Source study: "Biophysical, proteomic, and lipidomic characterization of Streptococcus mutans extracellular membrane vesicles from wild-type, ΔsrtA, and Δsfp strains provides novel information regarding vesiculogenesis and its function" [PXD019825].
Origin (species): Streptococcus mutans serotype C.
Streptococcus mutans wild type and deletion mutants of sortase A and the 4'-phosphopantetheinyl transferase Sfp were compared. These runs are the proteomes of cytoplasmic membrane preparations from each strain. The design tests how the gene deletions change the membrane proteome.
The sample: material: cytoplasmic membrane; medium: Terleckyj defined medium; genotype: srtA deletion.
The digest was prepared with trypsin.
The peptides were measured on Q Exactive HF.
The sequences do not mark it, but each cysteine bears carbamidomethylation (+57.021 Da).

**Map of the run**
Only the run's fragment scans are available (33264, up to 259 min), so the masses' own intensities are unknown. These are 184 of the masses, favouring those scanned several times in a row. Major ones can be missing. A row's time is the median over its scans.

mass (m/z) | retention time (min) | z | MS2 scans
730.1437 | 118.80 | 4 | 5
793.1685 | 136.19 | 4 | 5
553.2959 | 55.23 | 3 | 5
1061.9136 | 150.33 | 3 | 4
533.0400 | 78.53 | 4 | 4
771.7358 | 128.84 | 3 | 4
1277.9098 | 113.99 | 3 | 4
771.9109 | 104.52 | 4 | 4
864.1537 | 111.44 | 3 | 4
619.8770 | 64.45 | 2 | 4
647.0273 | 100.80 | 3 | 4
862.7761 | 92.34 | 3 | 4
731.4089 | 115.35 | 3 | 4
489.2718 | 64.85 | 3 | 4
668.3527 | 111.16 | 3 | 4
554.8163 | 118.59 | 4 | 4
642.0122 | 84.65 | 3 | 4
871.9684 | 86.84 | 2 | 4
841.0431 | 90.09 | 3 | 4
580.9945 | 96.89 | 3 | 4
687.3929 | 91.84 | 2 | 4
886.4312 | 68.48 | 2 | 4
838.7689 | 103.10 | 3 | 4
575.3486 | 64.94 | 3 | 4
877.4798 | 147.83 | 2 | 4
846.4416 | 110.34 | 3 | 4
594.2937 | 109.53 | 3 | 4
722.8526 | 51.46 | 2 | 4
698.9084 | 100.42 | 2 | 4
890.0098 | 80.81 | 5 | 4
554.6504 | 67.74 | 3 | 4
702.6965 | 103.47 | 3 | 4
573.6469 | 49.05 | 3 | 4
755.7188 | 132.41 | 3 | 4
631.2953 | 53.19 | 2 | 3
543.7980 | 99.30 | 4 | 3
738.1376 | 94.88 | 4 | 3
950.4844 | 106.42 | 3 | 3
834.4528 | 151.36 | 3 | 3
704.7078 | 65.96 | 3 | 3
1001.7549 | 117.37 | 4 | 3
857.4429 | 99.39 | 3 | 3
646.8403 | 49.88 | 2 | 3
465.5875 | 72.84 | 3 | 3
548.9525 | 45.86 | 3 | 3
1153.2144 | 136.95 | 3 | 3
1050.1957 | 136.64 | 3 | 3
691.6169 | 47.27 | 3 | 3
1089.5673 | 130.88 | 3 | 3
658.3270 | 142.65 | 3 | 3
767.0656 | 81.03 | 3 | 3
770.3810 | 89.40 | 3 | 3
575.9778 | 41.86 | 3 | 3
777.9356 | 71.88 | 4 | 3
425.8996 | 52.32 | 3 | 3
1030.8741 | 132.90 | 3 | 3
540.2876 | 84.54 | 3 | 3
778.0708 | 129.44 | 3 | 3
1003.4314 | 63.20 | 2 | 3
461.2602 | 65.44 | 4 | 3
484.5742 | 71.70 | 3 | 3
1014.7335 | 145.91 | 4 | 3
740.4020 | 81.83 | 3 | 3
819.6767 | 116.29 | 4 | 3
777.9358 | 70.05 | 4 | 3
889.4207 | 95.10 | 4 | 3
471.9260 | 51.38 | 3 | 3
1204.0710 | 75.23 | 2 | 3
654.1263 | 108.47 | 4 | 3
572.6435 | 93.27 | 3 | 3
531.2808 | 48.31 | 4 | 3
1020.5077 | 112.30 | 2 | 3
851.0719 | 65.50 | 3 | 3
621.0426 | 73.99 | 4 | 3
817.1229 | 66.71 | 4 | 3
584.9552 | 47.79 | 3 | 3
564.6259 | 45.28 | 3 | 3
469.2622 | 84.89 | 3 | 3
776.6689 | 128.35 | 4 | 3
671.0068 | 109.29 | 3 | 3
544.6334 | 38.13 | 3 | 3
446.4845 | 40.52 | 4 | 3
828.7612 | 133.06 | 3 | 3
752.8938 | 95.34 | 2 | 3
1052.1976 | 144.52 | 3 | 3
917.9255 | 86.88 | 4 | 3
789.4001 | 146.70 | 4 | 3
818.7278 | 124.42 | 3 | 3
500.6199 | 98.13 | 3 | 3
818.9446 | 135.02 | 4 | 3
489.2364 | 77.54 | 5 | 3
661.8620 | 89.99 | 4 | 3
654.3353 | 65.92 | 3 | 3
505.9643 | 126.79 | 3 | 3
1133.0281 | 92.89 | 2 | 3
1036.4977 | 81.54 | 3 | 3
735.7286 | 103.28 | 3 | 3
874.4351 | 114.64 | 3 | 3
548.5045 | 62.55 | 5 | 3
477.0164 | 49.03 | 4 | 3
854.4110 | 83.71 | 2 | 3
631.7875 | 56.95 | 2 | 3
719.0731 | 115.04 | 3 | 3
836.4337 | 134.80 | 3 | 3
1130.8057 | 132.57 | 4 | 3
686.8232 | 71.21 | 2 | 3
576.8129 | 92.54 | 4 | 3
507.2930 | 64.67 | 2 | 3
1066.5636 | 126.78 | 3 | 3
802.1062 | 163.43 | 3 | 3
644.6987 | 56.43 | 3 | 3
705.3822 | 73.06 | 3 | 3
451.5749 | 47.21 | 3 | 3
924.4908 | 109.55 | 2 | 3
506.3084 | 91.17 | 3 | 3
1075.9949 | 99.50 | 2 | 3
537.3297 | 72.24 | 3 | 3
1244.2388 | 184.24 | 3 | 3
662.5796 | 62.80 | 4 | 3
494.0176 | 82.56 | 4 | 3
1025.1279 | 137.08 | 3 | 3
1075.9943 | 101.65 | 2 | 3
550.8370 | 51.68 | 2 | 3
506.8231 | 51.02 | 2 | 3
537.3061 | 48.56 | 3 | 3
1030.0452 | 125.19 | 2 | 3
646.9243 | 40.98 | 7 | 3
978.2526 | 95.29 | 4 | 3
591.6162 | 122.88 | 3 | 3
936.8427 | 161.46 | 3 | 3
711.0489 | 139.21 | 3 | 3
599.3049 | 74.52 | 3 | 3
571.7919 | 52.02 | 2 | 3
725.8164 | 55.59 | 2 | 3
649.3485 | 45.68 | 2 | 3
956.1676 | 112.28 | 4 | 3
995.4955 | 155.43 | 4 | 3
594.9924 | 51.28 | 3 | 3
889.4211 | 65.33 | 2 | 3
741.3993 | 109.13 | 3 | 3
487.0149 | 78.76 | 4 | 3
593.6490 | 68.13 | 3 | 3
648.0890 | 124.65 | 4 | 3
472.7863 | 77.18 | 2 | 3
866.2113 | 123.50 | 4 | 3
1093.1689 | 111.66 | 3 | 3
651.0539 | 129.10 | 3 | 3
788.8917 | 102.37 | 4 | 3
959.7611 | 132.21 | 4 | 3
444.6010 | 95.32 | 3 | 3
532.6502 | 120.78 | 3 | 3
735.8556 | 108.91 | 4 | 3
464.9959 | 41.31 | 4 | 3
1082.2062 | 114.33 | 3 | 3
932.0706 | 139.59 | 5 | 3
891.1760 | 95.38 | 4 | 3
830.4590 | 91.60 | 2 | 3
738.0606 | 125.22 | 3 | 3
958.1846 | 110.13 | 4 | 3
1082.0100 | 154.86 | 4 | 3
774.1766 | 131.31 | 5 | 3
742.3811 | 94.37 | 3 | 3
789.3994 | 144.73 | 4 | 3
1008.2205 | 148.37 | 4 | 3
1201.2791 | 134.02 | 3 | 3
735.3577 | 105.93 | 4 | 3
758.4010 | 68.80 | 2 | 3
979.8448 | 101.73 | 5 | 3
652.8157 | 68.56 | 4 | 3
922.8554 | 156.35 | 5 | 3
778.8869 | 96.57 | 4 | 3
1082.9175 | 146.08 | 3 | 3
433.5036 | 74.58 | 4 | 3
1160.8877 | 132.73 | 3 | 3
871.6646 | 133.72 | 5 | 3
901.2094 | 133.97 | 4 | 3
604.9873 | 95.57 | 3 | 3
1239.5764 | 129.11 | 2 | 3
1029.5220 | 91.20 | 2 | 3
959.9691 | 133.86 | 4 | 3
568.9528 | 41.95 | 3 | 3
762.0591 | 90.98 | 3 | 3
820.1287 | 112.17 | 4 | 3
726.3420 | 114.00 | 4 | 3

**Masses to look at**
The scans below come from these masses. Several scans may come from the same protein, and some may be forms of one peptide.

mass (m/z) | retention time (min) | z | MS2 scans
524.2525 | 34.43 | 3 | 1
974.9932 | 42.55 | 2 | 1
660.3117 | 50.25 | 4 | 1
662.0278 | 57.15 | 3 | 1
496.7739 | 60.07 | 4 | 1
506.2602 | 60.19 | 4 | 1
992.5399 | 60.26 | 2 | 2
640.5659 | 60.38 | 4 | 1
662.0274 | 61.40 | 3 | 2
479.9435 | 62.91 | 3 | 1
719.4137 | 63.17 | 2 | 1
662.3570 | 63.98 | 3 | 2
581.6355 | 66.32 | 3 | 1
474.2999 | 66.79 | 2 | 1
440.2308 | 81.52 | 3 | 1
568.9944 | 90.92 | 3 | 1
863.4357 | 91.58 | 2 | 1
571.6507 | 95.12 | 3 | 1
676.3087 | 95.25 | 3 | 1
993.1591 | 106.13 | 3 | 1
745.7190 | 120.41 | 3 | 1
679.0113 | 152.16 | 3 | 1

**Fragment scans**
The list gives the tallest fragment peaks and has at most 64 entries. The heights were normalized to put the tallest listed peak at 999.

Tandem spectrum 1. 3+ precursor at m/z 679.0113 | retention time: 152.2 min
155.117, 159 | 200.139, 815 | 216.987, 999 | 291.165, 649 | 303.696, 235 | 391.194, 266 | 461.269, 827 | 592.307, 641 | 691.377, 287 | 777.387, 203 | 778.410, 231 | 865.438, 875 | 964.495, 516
Rank 1: NLYSEGIFFVSSVMGLGSK
Match probability: 0.99
Source protein: Dynamin N-terminal domain-containing protein (SMU_682, Q8DV34)
Labelled peaks: a2+ = 200.139 | y3+ = 291.165 | b3+ = 391.194 | y5+ = 461.269 | y6+ = 592.307 | y7+ = 691.377 | y8+ = 778.410 | y9+ = 865.438 | y10+ = 964.495

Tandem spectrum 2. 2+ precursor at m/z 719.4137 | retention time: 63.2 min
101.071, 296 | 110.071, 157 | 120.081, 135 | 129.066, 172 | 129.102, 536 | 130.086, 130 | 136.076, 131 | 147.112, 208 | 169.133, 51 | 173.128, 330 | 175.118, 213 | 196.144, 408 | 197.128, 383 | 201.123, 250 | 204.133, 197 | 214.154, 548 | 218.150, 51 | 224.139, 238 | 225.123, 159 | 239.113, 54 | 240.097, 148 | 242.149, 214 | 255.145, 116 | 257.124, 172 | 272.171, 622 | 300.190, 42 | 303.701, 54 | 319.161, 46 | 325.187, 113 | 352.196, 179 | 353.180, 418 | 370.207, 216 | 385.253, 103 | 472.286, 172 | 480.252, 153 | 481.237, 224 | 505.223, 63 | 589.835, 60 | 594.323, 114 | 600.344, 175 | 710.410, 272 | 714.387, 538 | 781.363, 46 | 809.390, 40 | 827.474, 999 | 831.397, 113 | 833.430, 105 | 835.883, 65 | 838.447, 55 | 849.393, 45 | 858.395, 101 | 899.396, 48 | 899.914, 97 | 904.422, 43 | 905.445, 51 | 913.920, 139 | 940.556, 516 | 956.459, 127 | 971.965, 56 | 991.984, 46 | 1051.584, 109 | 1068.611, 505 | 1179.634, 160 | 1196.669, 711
Rank 1: QIQQILNQSIPR
Match probability: 0.99
Source protein: Dynamin N-terminal domain-containing protein (SMU_682, Q8DV34)
Labelled peaks: a1+ = 101.071 | internal-SI-CO = 173.128 | y1+ = 175.118 | internal-SI = 201.123 | a2+ = 214.154 | b2-H2O+ = 224.139 | b2-NH3+ = 225.123 | b2+ = 242.149 | y2-NH3+ = 255.145 | internal-QQ = 257.124 | y2+ = 272.171 | b3-H2O+ = 352.196 | b3-NH3+ = 353.180 | b3+ = 370.207 | y3+ = 385.253 | y4+ = 472.286 | b4-H2O+ = 480.252 | b4-NH3+ = 481.237 | y10-H2O++ = 589.835 | b5-NH3+ = 594.323 | y5+ = 600.344 | precursor-H2O++ = 710.410 | y6+ = 714.387 | y7+ = 827.474 | y8+ = 940.556 | y9-NH3+ = 1051.584 | y9+ = 1068.611 | y10-NH3+ = 1179.634 | y10+ = 1196.669

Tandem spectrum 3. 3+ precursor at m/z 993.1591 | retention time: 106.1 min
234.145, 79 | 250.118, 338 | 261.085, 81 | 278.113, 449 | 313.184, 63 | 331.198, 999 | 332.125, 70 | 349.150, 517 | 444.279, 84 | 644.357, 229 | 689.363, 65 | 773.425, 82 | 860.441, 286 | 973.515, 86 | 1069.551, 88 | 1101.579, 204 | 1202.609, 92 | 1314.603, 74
Rank 1: NYALNIN[Deamidated]GKTFFFDETGALSNNTLPSK
Match probability: 0.70
Other possibilities: NYALNINGKTFFFDETGALSNNTLPSK as its M+1 isotope (prob. 0.20); anything else (prob. 0.10)
A deamidated peptide is hard to tell from a heavier isotope of the unmodified one.
Source protein: Glucosyltransferase-SI (gtfC, P13470)
Labelled peaks under the best match: y2+ = 234.145 | a2+ = 250.118 | b2-NH3+ = 261.085 | b2+ = 278.113 | y3-H2O+ = 313.184 | y3+ = 331.198 | b3-NH3+ = 332.125 | b3+ = 349.150 | y4+ = 444.279 | b6+ = 689.363 | y7+ = 773.425 | y8+ = 860.441 | y9+ = 973.515 | y11+ = 1101.579

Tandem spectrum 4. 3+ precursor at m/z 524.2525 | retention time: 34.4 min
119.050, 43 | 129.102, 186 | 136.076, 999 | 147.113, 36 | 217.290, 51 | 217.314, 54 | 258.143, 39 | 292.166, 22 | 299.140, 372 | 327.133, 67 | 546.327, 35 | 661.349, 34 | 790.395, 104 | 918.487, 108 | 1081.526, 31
Rank 1: YYYYKEDGTLQK
Match probability: 0.99
Source protein: Glucosyltransferase-SI (gtfC, P13470)
Labelled peaks: y1-H2O+ = 129.102 | immonium Y = 136.076 | y1+ = 147.113 | y2-NH3+ = 258.143 | internal-YK = 292.166 | a2+ = 299.140 | b2+ = 327.133 | y5+ = 546.327 | y6+ = 661.349 | y7+ = 790.395 | y8+ = 918.487

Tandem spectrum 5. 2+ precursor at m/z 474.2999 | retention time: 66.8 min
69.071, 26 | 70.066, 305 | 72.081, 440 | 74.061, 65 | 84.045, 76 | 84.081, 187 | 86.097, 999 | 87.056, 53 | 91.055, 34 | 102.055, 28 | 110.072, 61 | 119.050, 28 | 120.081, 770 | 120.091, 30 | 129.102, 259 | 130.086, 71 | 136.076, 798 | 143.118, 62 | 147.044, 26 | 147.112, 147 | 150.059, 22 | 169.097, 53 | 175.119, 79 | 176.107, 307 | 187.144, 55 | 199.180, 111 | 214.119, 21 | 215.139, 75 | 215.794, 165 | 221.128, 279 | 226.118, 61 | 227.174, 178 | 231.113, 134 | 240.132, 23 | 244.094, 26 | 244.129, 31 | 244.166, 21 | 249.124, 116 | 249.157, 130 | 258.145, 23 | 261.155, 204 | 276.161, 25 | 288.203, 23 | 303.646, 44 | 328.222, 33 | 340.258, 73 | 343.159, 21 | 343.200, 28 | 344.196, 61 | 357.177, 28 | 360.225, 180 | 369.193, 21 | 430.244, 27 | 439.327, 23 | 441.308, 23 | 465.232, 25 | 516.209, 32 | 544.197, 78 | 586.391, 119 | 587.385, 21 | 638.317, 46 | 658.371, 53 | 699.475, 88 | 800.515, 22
Rank 1: FTLIIVNK
Match probability: 0.99
Source protein: Dynamin N-terminal domain-containing protein (SMU_682, Q8DV34)
Labelled peaks: immonium V = 72.081 | immonium T = 74.061 | immonium K-NH3 = 84.081 | immonium L/I = 86.097 | immonium N = 87.056 | immonium F = 120.081 | y1-H2O+ = 129.102 | y1-NH3+ = 130.086 | y1+ = 147.112 | internal-TL-CO = 187.144 | internal-LI-CO = 199.180 | internal-VN = 214.119 | internal-TL = 215.139 | a2+ = 221.128 | internal-LI = 227.174 | b2-H2O+ = 231.113 | y2-NH3+ = 244.129 | b2+ = 249.124 | y2+ = 261.155 | internal-TLI = 328.222 | internal-LII = 340.258 | y3-NH3+ = 343.200 | b3-H2O+ = 344.196 | y3+ = 360.225 | internal-LIIV = 439.327 | internal-TLII = 441.308 | y5+ = 586.391 | y6+ = 699.475 | y7+ = 800.515

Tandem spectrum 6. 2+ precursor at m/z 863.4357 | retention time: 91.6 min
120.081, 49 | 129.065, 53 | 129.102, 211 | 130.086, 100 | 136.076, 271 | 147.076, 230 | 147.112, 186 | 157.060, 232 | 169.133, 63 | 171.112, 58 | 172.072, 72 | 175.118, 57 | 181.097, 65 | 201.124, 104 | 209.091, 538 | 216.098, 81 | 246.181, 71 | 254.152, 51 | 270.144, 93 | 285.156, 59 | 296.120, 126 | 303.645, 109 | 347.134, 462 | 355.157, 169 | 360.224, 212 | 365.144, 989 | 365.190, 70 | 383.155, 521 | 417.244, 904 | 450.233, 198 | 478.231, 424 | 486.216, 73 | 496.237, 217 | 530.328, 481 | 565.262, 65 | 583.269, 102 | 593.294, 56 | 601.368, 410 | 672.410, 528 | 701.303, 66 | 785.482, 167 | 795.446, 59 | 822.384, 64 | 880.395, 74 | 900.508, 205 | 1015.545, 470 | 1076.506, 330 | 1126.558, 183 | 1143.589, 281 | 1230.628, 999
Rank 1: [Gln->pyro-Glu]-QPSSLSQDDIAALGNVK
Match probability: 0.99
Source protein: Glucosyltransferase-SI (gtfC, P13470)
Labelled peaks: y1-H2O+ = 129.102 | y1-NH3+ = 130.086 | y1+ = 147.112 | internal-LG = 171.112 | internal-GN = 172.072 | a2+ = 181.097 | internal-SL = 201.124 | b2+ = 209.091 | internal-SQ = 216.098 | y2+ = 246.181 | internal-LGN = 285.156 | b3+ = 296.120 | a4+ = 355.157 | y3+ = 360.224 | b4-H2O+ = 365.144 | b4+ = 383.155 | y4+ = 417.244 | b5-H2O+ = 478.231 | b5+ = 496.237 | y5+ = 530.328 | b6-H2O+ = 565.262 | b6+ = 583.269 | y6+ = 601.368 | y7+ = 672.410 | y8+ = 785.482 | y9+ = 900.508 | y10+ = 1015.545 | y11-NH3+ = 1126.558 | y11+ = 1143.589 | y12+ = 1230.628

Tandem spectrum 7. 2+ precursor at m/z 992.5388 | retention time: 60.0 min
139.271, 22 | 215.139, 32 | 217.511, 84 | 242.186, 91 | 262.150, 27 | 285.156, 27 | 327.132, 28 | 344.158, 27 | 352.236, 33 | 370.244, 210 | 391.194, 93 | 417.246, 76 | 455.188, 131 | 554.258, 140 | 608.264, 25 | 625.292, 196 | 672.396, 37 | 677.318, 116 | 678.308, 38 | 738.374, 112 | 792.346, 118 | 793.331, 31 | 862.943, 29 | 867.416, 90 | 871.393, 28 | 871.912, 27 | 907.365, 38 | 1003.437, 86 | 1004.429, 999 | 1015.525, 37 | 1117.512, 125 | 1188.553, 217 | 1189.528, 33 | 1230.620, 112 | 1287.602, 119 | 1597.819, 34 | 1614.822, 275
Against scan 6, this peptide measures about 258.21 Da heavier. The peaks in common include scan 6's y4+, y7+, y10+ and y12+.
Rank 1: LKQPSSLSQDDIAALGNVK
Match probability: 0.90
Source protein: Glucosyltransferase-SI (gtfC, P13470)
Labelled peaks: b2+ = 242.186 | internal-LGN = 285.156 | b3-H2O+ = 352.236 | b3+ = 370.244 | y4+ = 417.246 | y7+ = 672.396 | y17-H2O++ = 862.943 | y10+ = 1015.525 | y12+ = 1230.620 | y16-NH3+ = 1597.819 | y16+ = 1614.822

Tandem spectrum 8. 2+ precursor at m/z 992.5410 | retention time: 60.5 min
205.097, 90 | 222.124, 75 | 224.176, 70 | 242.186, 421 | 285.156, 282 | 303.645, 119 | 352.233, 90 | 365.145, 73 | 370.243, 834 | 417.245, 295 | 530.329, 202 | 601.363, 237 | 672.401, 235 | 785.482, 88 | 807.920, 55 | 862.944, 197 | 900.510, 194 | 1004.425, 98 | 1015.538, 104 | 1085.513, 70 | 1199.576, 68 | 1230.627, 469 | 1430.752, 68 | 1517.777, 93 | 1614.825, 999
Same precursor as scan 7. The peaks in common include scan 7's b2+, b3+, y4+, y7+, y10+, y12+ and y16+.
Rank 1: LKQPSSLSQDDIAALGNVK
Match probability: 0.99
Source protein: Glucosyltransferase-SI (gtfC, P13470)
Labelled peaks: b2-H2O+ = 224.176 | b2+ = 242.186 | internal-LGN = 285.156 | b3-H2O+ = 352.233 | b3+ = 370.243 | y4+ = 417.245 | y5+ = 530.329 | y6+ = 601.363 | y7+ = 672.401 | y8+ = 785.482 | y16++ = 807.920 | y17-H2O++ = 862.944 | y9+ = 900.510 | y10+ = 1015.538 | b11+ = 1199.576 | y12+ = 1230.627 | y14+ = 1430.752 | y15+ = 1517.777 | y16+ = 1614.825

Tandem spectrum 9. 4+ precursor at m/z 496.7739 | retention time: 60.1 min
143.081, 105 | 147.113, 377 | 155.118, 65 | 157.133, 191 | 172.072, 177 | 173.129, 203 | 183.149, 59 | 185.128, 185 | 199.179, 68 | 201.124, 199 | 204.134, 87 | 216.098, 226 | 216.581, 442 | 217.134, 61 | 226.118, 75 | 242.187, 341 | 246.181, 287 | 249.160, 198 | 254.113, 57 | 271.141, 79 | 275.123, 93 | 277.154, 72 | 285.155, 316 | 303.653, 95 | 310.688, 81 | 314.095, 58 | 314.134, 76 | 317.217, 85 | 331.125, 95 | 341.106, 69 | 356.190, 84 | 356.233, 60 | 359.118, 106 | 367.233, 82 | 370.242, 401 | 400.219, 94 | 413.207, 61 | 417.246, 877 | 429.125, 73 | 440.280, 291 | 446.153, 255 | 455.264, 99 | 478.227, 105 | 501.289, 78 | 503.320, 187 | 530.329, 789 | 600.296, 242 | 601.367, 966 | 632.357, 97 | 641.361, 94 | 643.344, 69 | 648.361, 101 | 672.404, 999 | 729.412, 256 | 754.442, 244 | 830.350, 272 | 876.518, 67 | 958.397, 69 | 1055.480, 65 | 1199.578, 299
The same neutral mass as scan 8, at another charge and at about the same time. The peaks in common include that scan's b2+, b3+, b11+, y4+, y5+, y6+ and y7+.
Rank 1: LKQPSSLSQDDIAALGNVK
Match probability: 0.99
Source protein: Glucosyltransferase-SI (gtfC, P13470)
Labelled peaks: internal-AA = 143.081 | y1+ = 147.113 | internal-IA-CO = 157.133 | internal-GN = 172.072 | internal-SL-CO = 173.129 | internal-IA = 185.128 | internal-SL = 201.124 | internal-SQ = 216.098 | internal-QP = 226.118 | b2+ = 242.187 | y2+ = 246.181 | internal-GNV = 271.141 | internal-LGN = 285.155 | internal-SQD = 331.125 | internal-ALGN = 356.190 | internal-QDD = 359.118 | b3+ = 370.242 | y4-NH3+ = 400.219 | y4+ = 417.246 | internal-SQDD = 446.153 | y5+ = 530.329 | b11++ = 600.296 | y6+ = 601.367 | b6+ = 641.361 | y7+ = 672.404 | b7+ = 754.442 | b11+ = 1199.578

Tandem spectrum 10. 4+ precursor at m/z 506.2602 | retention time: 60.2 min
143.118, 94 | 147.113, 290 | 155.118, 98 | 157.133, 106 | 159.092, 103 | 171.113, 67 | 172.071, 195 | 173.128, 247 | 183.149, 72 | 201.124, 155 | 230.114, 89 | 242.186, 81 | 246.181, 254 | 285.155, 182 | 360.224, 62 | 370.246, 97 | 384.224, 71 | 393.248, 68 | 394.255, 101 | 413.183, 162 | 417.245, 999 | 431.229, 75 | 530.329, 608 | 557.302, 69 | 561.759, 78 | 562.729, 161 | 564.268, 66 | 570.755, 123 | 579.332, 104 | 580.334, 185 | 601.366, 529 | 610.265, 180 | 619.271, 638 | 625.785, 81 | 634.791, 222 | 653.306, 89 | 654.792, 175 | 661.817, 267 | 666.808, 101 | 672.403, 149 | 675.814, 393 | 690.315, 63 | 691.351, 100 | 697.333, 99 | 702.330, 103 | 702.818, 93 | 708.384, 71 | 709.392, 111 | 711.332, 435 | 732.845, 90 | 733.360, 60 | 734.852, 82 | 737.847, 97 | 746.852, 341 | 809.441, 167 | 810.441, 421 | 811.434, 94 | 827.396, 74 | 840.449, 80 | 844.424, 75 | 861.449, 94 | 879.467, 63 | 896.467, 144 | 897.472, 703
Against scan 8, the neutral mass is about 37.94 Da heavier. The peaks in common include scan 8's b2+, b3+, y4+, y5+, y6+ and y7+.
Rank 1: LKQPSSLSQDDIAALGNVK plus a calcium ion in place of two protons (+37.947 Da), site not determined
Match probability: 0.90
Source protein: Glucosyltransferase-SI (gtfC, P13470)
Labelled peaks: internal-LG-CO = 143.118 | y1+ = 147.113 | internal-LG = 171.113 | internal-GN = 172.071 | internal-SL-CO = 173.128 | internal-SL = 201.124 | b2+ = 242.186 | y2+ = 246.181 | internal-LGN = 285.155 | y3+ = 360.224 | b3+ = 370.246 | internal-LGNV = 384.224 | y8++ = 393.248 | y4+ = 417.245 | y5+ = 530.329 | b10++ = 561.759 | y6+ = 601.366 | b11-H2O++ = 610.265 | b11++ = 619.271 | y12-H2O++ = 625.785 | y12++ = 634.791 | b12-H2O++ = 666.808 | y7+ = 672.403 | b12++ = 675.814 | b13-H2O++ = 702.330 | b13-NH3++ = 702.818 | b13++ = 711.332 | y14++ = 734.852 | b14-H2O++ = 737.847 | b14++ = 746.852

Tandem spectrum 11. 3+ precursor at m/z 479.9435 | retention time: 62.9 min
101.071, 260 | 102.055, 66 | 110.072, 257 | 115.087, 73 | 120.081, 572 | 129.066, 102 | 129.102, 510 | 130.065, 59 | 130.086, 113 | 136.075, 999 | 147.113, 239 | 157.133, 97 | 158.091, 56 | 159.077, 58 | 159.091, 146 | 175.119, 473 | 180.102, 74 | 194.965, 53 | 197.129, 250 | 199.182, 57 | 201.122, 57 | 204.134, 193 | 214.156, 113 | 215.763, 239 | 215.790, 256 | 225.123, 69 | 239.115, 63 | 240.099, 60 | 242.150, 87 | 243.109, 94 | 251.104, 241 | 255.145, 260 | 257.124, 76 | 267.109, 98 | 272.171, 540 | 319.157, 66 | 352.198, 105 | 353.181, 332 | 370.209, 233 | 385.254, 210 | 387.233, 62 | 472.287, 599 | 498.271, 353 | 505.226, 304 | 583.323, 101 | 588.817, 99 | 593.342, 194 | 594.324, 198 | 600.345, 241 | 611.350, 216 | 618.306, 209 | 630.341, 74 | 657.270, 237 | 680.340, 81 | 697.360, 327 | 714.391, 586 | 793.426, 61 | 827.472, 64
Same neutral mass as scan 2, at another charge and at about the same time. Shared peaks include scan 2's b3+, y1+, y2+, y3+, y4+, y5+, y6+ and y7+.
Rank 1: QIQQILNQSIPR
Match probability: 0.99
Source protein: Dynamin N-terminal domain-containing protein (SMU_682, Q8DV34)
Labelled peaks: a1+ = 101.071 | y1-NH3+ = 158.091 | y1+ = 175.119 | internal-SI = 201.122 | a2+ = 214.156 | b2-NH3+ = 225.123 | b2+ = 242.150 | internal-NQ = 243.109 | y2-NH3+ = 255.145 | internal-QQ = 257.124 | y2+ = 272.171 | b3-H2O+ = 352.198 | b3-NH3+ = 353.181 | b3+ = 370.209 | y3+ = 385.254 | y4+ = 472.287 | b4+ = 498.271 | y5-NH3+ = 583.323 | b5-H2O+ = 593.342 | b5-NH3+ = 594.324 | y5+ = 600.345 | b5+ = 611.350 | y6-NH3+ = 697.360 | y6+ = 714.391 | y7+ = 827.472

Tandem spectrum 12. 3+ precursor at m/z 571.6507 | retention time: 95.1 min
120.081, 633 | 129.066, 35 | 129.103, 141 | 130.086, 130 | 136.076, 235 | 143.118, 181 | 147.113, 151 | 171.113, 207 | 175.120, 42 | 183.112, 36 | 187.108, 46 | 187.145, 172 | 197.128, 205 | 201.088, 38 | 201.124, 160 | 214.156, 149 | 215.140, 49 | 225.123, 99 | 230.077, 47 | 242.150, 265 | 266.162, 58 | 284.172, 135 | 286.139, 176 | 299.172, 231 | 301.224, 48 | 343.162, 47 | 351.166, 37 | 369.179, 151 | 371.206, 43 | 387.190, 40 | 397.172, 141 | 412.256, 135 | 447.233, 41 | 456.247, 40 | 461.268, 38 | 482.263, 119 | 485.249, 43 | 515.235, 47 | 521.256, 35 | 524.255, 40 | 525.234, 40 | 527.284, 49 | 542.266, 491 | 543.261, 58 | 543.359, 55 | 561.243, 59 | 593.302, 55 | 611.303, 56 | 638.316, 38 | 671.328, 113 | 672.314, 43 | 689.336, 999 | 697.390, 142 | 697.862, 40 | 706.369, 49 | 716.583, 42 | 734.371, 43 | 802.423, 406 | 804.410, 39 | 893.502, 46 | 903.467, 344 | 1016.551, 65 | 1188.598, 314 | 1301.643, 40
Rank 1: LGIQIGDLTLFGNSHK
Match probability: 0.99
Source protein: Dynamin N-terminal domain-containing protein (SMU_682, Q8DV34)
Labelled peaks: immonium F = 120.081 | y1-H2O+ = 129.103 | y1-NH3+ = 130.086 | a2+ = 143.118 | y1+ = 147.113 | b2+ = 171.113 | internal-LT-CO = 187.145 | internal-LT-H2O = 197.128 | internal-IQ-CO = 214.156 | internal-LT = 215.140 | internal-IQ = 242.150 | y2-H2O+ = 266.162 | y2+ = 284.172 | internal-IGD = 286.139 | internal-GIQ = 299.172 | y3+ = 371.206 | internal-GDLT = 387.190 | b4+ = 412.256 | y4+ = 485.249 | y5-H2O+ = 524.255 | y5-NH3+ = 525.234 | y5+ = 542.266 | y6-H2O+ = 671.328 | y6-NH3+ = 672.314 | y6+ = 689.336 | b7+ = 697.390 | y13-H2O++ = 706.369 | y7+ = 802.423 | b9-H2O+ = 893.502 | y8+ = 903.467 | y9+ = 1016.551 | y11+ = 1188.598

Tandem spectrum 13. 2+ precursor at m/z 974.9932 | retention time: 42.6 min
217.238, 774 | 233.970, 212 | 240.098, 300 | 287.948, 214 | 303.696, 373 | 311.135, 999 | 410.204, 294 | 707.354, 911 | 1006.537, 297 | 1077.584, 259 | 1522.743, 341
Rank 1: QQAVTESQASLVTTSEAAK
Match probability: 0.60
Other possibilities: anything else (prob. 0.40)
Source protein: Glucosyltransferase-SI (gtfC, P13470), if the peptide is right
Labelled peaks: b2-NH3+ = 240.098 | b3-NH3+ = 311.135 | b4-NH3+ = 410.204 | y7+ = 707.354 | y10+ = 1006.537 | y11+ = 1077.584 | y15+ = 1522.743

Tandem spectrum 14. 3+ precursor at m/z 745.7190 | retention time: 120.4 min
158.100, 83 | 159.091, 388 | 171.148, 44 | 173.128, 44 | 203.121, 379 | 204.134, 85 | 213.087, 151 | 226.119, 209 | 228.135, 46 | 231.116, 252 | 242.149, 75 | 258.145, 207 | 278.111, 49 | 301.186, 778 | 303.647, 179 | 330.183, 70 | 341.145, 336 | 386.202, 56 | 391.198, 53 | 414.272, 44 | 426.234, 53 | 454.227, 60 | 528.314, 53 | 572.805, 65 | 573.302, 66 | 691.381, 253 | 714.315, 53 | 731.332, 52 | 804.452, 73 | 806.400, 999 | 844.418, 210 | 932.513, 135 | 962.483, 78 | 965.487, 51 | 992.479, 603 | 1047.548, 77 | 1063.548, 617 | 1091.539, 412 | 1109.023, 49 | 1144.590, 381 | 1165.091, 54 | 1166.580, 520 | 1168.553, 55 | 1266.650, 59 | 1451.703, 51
Rank 1: AFEQVSQQLLDHAKTTYQK
Match probability: 0.30
Other possibilities: anything else (prob. 0.70)
Source protein: Dynamin N-terminal domain-containing protein (SMU_682, Q8DV34), if the peptide is right
Labelled peaks: y2-NH3+ = 258.145 | y9+ = 1091.539 | b10+ = 1144.590

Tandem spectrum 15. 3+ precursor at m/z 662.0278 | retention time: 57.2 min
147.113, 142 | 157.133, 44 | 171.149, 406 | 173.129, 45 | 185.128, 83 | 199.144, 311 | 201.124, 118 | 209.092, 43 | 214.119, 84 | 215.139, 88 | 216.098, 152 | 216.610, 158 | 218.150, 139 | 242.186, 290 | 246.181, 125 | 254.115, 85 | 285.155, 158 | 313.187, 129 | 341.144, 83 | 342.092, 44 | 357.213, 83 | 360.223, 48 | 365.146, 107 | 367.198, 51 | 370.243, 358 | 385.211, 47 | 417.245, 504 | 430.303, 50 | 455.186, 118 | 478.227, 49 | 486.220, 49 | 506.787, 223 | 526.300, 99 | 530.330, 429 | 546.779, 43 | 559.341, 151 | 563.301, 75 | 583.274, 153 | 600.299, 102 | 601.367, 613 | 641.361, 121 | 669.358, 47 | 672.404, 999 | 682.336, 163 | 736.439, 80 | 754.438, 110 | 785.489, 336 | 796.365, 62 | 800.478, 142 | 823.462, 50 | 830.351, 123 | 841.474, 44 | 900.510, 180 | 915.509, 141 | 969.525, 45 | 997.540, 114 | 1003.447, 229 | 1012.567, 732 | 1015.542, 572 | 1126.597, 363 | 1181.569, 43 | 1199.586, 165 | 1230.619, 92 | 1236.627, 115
Same neutral mass as scan 7, in a different charge state, but 3 min earlier. Shared peaks include scan 7's b2+, b3+, y4+, y7+, y10+ and y12+.
Rank 1: LKQPSSLSQDDIAALGNVK
Match probability: 0.99
Source protein: Glucosyltransferase-SI (gtfC, P13470)
Labelled peaks: y1+ = 147.113 | internal-IA-CO = 157.133 | internal-SL-CO = 173.129 | internal-IA = 185.128 | internal-SL = 201.124 | internal-NV = 214.119 | internal-SQ = 216.098 | b2+ = 242.186 | y2+ = 246.181 | internal-LGN = 285.155 | y3+ = 360.223 | b3+ = 370.243 | y4+ = 417.245 | y5+ = 530.330 | y11-H2O++ = 563.301 | b11++ = 600.299 | y6+ = 601.367 | b6+ = 641.361 | y7+ = 672.404 | b7-H2O+ = 736.439 | b7+ = 754.438 | y8+ = 785.489 | b8-H2O+ = 823.462 | b8+ = 841.474 | y9+ = 900.510 | b9+ = 969.525 | y10-H2O+ = 997.540 | y10+ = 1015.542 | b11-H2O+ = 1181.569 | b11+ = 1199.586 | y12+ = 1230.619
Likely co-fragmented peptide: VVNPDQIEVIAK, 2+, precursor 662.88. Ions: b2+ = 199.144 | y2+ = 218.150 | b3+ = 313.187 | y4+ = 430.303 | y5+ = 559.341 | y8+ = 915.509 | y9+ = 1012.567

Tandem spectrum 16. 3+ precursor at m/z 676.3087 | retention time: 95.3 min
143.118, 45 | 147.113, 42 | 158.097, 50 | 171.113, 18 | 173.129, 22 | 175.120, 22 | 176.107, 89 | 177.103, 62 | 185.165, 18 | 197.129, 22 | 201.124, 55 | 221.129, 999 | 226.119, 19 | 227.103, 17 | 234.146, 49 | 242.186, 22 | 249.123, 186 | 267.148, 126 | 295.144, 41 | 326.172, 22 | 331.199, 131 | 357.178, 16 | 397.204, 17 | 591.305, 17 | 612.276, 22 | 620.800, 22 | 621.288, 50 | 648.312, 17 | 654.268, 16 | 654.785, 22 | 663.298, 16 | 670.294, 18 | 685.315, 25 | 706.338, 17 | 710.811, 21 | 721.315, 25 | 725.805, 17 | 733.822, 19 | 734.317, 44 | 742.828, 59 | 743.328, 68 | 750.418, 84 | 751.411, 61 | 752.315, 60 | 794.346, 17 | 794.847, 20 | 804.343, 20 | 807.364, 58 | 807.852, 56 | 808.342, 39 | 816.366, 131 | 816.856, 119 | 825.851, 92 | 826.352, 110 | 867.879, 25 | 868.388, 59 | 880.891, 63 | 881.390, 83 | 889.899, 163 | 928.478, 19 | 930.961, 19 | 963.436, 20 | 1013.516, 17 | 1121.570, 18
Rank 1: TFFFDETGALSNNTLPSK plus a calcium ion in place of two protons (+37.947 Da), site not determined
Match probability: 0.40
Other possibilities: anything else (prob. 0.60)
Source protein: Glucosyltransferase-SI (gtfC, P13470), if the peptide is right
Labelled peaks: y1+ = 147.113 | internal-LS-CO = 173.129 | internal-LS = 201.124 | a2+ = 221.129 | y2+ = 234.146 | b2+ = 249.123 | internal-FF-CO = 267.148 | internal-FF = 295.144 | y3+ = 331.199 | precursor-H2O+++ = 670.294 | y13++ = 685.315 | y14-H2O++ = 733.822 | y14-NH3++ = 734.317 | y14++ = 742.828 | y14++ isotope = 743.328 | y15-H2O++ = 807.364 | y15-NH3++ = 807.852 | y15++ = 816.366 | y16-H2O++ = 880.891 | y16-NH3++ = 881.390 | y16++ = 889.899 | y17++ = 963.436

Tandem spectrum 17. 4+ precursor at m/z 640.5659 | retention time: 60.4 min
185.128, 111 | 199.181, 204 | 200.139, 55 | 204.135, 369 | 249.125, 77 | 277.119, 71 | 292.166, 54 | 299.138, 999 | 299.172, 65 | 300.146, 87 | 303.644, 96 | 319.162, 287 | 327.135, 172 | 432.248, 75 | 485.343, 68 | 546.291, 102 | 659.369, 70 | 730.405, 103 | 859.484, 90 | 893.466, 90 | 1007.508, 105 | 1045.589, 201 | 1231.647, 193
Rank 1: YYYYKEDGTLQKNYALNIN[Deamidated]GK
Match probability: 0.90
Source protein: Glucosyltransferase-SI (gtfC, P13470)
Labelled peaks: internal-AL = 185.128 | y2+ = 204.135 | internal-YK = 292.166 | a2+ = 299.138 | internal-ALN = 299.172 | y3+ = 319.162 | b2+ = 327.135 | y4+ = 432.248 | y5+ = 546.291 | y6+ = 659.369 | y7+ = 730.405 | y8+ = 893.466 | y9+ = 1007.508

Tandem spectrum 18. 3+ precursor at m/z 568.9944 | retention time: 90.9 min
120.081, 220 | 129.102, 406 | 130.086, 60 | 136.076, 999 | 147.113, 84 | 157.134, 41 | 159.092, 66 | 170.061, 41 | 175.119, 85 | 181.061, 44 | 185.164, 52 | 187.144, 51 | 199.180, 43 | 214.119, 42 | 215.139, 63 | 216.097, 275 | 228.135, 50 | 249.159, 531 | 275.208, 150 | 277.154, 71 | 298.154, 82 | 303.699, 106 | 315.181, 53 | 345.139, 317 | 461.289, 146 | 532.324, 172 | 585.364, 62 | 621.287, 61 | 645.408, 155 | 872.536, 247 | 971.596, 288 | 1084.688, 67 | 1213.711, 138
Rank 1: IYSQEIVNLLAWKK
Match probability: 0.99
Source protein: Dynamin N-terminal domain-containing protein (SMU_682, Q8DV34)
Labelled peaks: y1-H2O+ = 129.102 | y1-NH3+ = 130.086 | immonium Y = 136.076 | y1+ = 147.113 | immonium W = 159.092 | internal-VN = 214.119 | internal-SQ = 216.097 | internal-NL = 228.135 | a2+ = 249.159 | y2+ = 275.208 | b2+ = 277.154 | internal-WK = 315.181 | internal-SQE = 345.139 | y3+ = 461.289 | y4+ = 532.324 | b5+ = 621.287 | y5+ = 645.408 | y7+ = 872.536 | y8+ = 971.596 | y9+ = 1084.688

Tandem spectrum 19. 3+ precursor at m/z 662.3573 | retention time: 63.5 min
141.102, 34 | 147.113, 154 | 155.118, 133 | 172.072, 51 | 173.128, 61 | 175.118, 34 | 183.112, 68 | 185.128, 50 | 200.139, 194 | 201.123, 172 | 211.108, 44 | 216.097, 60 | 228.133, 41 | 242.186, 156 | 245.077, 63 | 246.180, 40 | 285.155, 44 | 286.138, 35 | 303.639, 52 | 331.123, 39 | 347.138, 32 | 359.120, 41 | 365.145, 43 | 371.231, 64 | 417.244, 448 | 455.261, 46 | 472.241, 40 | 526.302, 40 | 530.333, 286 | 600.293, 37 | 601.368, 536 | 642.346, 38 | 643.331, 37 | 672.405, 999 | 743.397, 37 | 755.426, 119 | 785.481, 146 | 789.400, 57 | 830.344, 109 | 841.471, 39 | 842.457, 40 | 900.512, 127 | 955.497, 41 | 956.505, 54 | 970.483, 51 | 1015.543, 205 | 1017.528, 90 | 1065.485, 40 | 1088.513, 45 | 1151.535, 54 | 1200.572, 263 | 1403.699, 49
Against scan 8, this peptide measures about 0.98 Da heavier. The peaks in common include that scan's b2+, y4+, y5+, y6+, y7+, y8+, y9+ and y10+. Shifted by that mass: scan 8's b3+ to 371.231, b11+ to 1200.572.
Rank 1: LKQ[Deamidated]PSSLSQDDIAALGNVK
Match probability: 0.98
Source protein: Glucosyltransferase-SI (gtfC, P13470)
Labelled peaks: y1+ = 147.113 | internal-GN = 172.072 | internal-SL-CO = 173.128 | internal-SL-H2O = 183.112 | internal-IA = 185.128 | internal-SL = 201.123 | internal-SQ = 216.097 | b2+ = 242.186 | y2+ = 246.180 | internal-LGN = 285.155 | internal-SQD = 331.123 | internal-QDD = 359.120 | b3+ = 371.231 | y4+ = 417.244 | internal-PSSLS = 472.241 | y5+ = 530.333 | internal-PSSLSQ = 600.293 | y6+ = 601.368 | b6+ = 642.346 | y7+ = 672.405 | b7+ = 755.426 | y8+ = 785.481 | b8+ = 842.457 | y9+ = 900.512 | y10+ = 1015.543 | b11+ = 1200.572

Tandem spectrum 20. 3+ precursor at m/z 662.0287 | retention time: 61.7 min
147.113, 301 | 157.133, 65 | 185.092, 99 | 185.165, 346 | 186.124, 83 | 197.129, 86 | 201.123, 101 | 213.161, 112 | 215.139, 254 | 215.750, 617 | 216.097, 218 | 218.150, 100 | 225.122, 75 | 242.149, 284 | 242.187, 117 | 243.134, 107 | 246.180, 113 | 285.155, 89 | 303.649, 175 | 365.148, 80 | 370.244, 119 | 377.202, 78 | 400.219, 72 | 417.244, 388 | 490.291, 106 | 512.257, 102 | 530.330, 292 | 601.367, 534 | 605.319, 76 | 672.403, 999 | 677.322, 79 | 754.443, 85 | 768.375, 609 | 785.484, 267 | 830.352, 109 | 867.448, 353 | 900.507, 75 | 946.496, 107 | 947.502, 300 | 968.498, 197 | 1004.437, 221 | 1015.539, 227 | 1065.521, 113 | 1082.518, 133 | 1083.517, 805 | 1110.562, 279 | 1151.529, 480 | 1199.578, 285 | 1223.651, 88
Same neutral mass as scan 7, in a different charge state, but 2 min later. Shared peaks include scan 7's b2+, b3+, y4+, y7+ and y10+.
Rank 1: LKQPSSLSQDDIAALGNVK
Match probability: 0.99
Source protein: Glucosyltransferase-SI (gtfC, P13470)
Labelled peaks: y1+ = 147.113 | internal-ALG = 242.149 | b2+ = 242.187 | y2+ = 246.180 | internal-LGN = 285.155 | b3+ = 370.244 | y4-NH3+ = 400.219 | y4+ = 417.244 | y5+ = 530.330 | y6+ = 601.367 | y7+ = 672.403 | b7+ = 754.443 | y8+ = 785.484 | y9+ = 900.507 | y10+ = 1015.539 | b11+ = 1199.578

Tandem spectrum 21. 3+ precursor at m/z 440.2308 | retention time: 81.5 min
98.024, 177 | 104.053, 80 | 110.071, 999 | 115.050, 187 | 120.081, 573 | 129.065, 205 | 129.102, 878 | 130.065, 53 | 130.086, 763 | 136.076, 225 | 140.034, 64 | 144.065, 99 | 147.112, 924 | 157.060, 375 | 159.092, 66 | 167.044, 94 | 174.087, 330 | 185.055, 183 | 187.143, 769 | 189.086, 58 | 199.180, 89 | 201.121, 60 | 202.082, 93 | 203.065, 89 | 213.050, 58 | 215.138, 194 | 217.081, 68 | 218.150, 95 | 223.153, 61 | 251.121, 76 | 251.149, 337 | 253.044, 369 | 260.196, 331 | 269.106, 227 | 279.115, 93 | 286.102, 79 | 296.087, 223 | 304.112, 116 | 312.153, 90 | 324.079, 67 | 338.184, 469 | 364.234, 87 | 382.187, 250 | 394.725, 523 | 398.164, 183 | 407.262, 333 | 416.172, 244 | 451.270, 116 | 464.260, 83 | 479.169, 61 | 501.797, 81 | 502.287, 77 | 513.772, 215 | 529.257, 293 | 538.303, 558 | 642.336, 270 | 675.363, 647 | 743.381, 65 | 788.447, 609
Rank 1: NSDTILHMFLK
Match probability: 0.99
Source protein: Dynamin N-terminal domain-containing protein (SMU_682, Q8DV34)
Labelled peaks: immonium M = 104.053 | immonium H = 110.071 | immonium F = 120.081 | y1-H2O+ = 129.102 | y1-NH3+ = 130.086 | y1+ = 147.112 | a2+ = 174.087 | b2-NH3+ = 185.055 | internal-TI-CO = 187.143 | internal-DT-CO = 189.086 | b2+ = 202.082 | internal-SD = 203.065 | internal-TI = 215.138 | internal-DT = 217.081 | internal-LH-CO = 223.153 | internal-MF-CO = 251.121 | internal-LH = 251.149 | y2+ = 260.196 | internal-HM = 269.106 | internal-MF = 279.115 | internal-SDT-H2O = 286.102 | internal-SDT = 304.112 | y5++ = 338.184 | internal-ILH = 364.234 | b7-H2O++ = 382.187 | y6++ = 394.725 | y3+ = 407.262 | internal-HMF = 416.172 | y7++ = 451.270 | y8++ = 501.797 | internal-LHMF = 529.257 | y4+ = 538.303 | y5+ = 675.363 | y6+ = 788.447

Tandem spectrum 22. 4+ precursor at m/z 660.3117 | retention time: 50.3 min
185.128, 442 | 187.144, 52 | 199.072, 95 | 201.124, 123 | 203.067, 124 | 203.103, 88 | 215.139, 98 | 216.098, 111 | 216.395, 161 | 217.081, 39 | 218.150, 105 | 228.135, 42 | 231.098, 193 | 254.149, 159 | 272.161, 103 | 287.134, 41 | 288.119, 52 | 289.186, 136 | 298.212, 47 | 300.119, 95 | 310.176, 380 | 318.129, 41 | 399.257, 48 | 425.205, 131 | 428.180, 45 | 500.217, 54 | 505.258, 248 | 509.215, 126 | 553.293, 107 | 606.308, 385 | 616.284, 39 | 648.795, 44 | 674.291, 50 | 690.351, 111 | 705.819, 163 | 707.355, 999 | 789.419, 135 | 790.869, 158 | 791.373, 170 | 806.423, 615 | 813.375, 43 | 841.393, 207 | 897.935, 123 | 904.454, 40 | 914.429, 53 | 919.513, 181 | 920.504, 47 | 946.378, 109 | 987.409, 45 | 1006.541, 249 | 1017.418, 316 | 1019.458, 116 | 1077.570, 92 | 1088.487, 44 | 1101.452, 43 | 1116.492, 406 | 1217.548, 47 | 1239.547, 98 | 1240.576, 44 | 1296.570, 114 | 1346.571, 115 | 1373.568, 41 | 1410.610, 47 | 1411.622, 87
Rank 1: DSTDDRQQAVTESQASLVTTSEAAK
Match probability: 0.99
Source protein: Glucosyltransferase-SI (gtfC, P13470)
Labelled peaks: internal-TD-H2O = 199.072 | y2-NH3+ = 201.124 | b2+ = 203.067 | internal-TT = 203.103 | internal-SQ = 216.098 | internal-TD = 217.081 | y2+ = 218.150 | internal-TE = 231.098 | y3-NH3+ = 272.161 | internal-SQA = 287.134 | internal-SEA = 288.119 | y3+ = 289.186 | internal-TES-H2O = 300.119 | internal-TES = 318.129 | b9-H2O++ = 500.217 | y5+ = 505.258 | b9++ = 509.215 | y6+ = 606.308 | y7+ = 707.355 | y8+ = 806.423 | y9+ = 919.513 | b8+ = 946.378 | y10+ = 1006.541 | b9+ = 1017.418 | y11+ = 1077.570 | a10+ = 1088.487 | b10+ = 1116.492 | b11+ = 1217.548 | b12+ = 1346.571

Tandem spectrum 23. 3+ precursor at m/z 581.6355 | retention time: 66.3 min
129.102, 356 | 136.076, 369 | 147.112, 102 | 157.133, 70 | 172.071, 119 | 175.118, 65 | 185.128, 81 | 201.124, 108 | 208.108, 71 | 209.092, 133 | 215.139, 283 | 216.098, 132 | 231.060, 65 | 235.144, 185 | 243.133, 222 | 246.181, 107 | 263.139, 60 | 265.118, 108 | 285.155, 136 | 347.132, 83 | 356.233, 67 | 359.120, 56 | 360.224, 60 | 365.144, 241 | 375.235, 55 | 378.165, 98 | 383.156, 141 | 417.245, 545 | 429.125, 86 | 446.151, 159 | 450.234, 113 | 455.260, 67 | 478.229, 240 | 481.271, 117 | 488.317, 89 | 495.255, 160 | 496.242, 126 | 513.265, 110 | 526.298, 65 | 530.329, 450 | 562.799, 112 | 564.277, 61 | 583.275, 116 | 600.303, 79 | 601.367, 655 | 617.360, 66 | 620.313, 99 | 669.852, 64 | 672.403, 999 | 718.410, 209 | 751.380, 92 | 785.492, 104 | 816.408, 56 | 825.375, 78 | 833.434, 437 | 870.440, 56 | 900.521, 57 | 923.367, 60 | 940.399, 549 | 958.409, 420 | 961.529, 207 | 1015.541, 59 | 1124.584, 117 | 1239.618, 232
Against scan 6, the neutral mass is about 17.03 Da heavier. The peaks in common include that scan's y3+, y4+, y5+, y6+, y7+, y8+, y9+ and y10+. Moved by the same mass: scan 6's b5+ to 513.265, b6+ to 600.303.
Rank 1: QPSSLSQDDIAALGNVK
Match probability: 0.99
Source protein: Glucosyltransferase-SI (gtfC, P13470)
Labelled peaks: y1-H2O+ = 129.102 | y1+ = 147.112 | internal-IA-CO = 157.133 | internal-GN = 172.071 | internal-IA = 185.128 | internal-SL = 201.124 | b2-H2O+ = 208.108 | b2-NH3+ = 209.092 | internal-SQ = 216.098 | internal-DD = 231.060 | y2+ = 246.181 | a3+ = 285.155 | internal-QDD = 359.120 | y3+ = 360.224 | b4-NH3+ = 383.156 | y4+ = 417.245 | internal-SQDD = 446.151 | b5-H2O+ = 495.255 | b5-NH3+ = 496.242 | b5+ = 513.265 | y5+ = 530.329 | b6-NH3+ = 583.275 | b6+ = 600.303 | y6+ = 601.367 | y7+ = 672.403 | y8+ = 785.492 | b8-H2O+ = 825.375 | y9+ = 900.521 | b9-H2O+ = 940.399 | b9+ = 958.409 | y10+ = 1015.541
Likely co-fragmented peptide: IEYVDYKDTELLSR, 3+, precursor 581.96. Ions: y1+ = 175.118 | b2+ = 243.133 | y3+ = 375.235 | y4+ = 488.317 | y5+ = 617.360 | y6+ = 718.410 | y7+ = 833.434 | y8+ = 961.529 | y10+ = 1239.618

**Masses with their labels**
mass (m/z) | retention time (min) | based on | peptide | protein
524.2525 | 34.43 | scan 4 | YYYYKEDGTLQK | gtfC
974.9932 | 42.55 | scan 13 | QQAVTESQASLVTTSEAAK (uncertain) | gtfC, if the peptide is right
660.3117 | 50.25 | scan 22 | DSTDDRQQAVTESQASLVTTSEAAK | gtfC
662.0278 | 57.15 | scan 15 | LKQPSSLSQDDIAALGNVK | gtfC
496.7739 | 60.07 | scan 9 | LKQPSSLSQDDIAALGNVK | gtfC
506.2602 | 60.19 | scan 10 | LKQPSSLSQDDIAALGNVK plus a calcium ion in place of two protons (+37.947 Da), site not determined | gtfC
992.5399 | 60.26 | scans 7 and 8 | LKQPSSLSQDDIAALGNVK | gtfC
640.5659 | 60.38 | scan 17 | YYYYKEDGTLQKNYALNIN[Deamidated]GK | gtfC
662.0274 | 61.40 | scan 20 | LKQPSSLSQDDIAALGNVK | gtfC
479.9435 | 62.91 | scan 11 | QIQQILNQSIPR | Dynamin N-terminal domain-containing protein (Q8DV34)
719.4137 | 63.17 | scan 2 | QIQQILNQSIPR | Dynamin N-terminal domain-containing protein (Q8DV34)
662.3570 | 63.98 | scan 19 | LKQ[Deamidated]PSSLSQDDIAALGNVK | gtfC
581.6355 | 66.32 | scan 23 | QPSSLSQDDIAALGNVK | gtfC
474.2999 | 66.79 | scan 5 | FTLIIVNK | Dynamin N-terminal domain-containing protein (Q8DV34)
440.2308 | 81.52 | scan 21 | NSDTILHMFLK | Dynamin N-terminal domain-containing protein (Q8DV34)
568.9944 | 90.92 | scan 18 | IYSQEIVNLLAWKK | Dynamin N-terminal domain-containing protein (Q8DV34)
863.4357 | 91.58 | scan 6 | [Gln->pyro-Glu]-QPSSLSQDDIAALGNVK | gtfC
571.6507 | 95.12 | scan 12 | LGIQIGDLTLFGNSHK | Dynamin N-terminal domain-containing protein (Q8DV34)
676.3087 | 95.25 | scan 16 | TFFFDETGALSNNTLPSK plus a calcium ion in place of two protons (+37.947 Da), site not determined (only a guess) | gtfC, if the peptide is right
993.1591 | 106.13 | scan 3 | NYALNIN[Deamidated]GKTFFFDETGALSNNTLPSK (uncertain) | gtfC
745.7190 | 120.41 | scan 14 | AFEQVSQQLLDHAKTTYQK (only a guess) | Dynamin N-terminal domain-containing protein (Q8DV34), if the peptide is right
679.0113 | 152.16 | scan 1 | NLYSEGIFFVSSVMGLGSK | Dynamin N-terminal domain-containing protein (Q8DV34)

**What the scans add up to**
- Scans 1, 2, 5, 11, 12, 18 and 21: 6 peptides of Dynamin N-terminal domain-containing protein (SMU_682, Q8DV34). These scans cover residues 244-254, 353-360, 375-405, 741-756 and 837-850 of its 852 residues. Scan 14 may belong here too.
- Scans 3, 4, 6, 7, 8, 9, 10, 15, 17, 19, 20, 22 and 23: 6 peptides of Glucosyltransferase-SI (gtfC, P13470). These scans cover residues 39-63, 167-185 and 194-232 of its 1455 residues. Scans 13 and 16 may belong here too.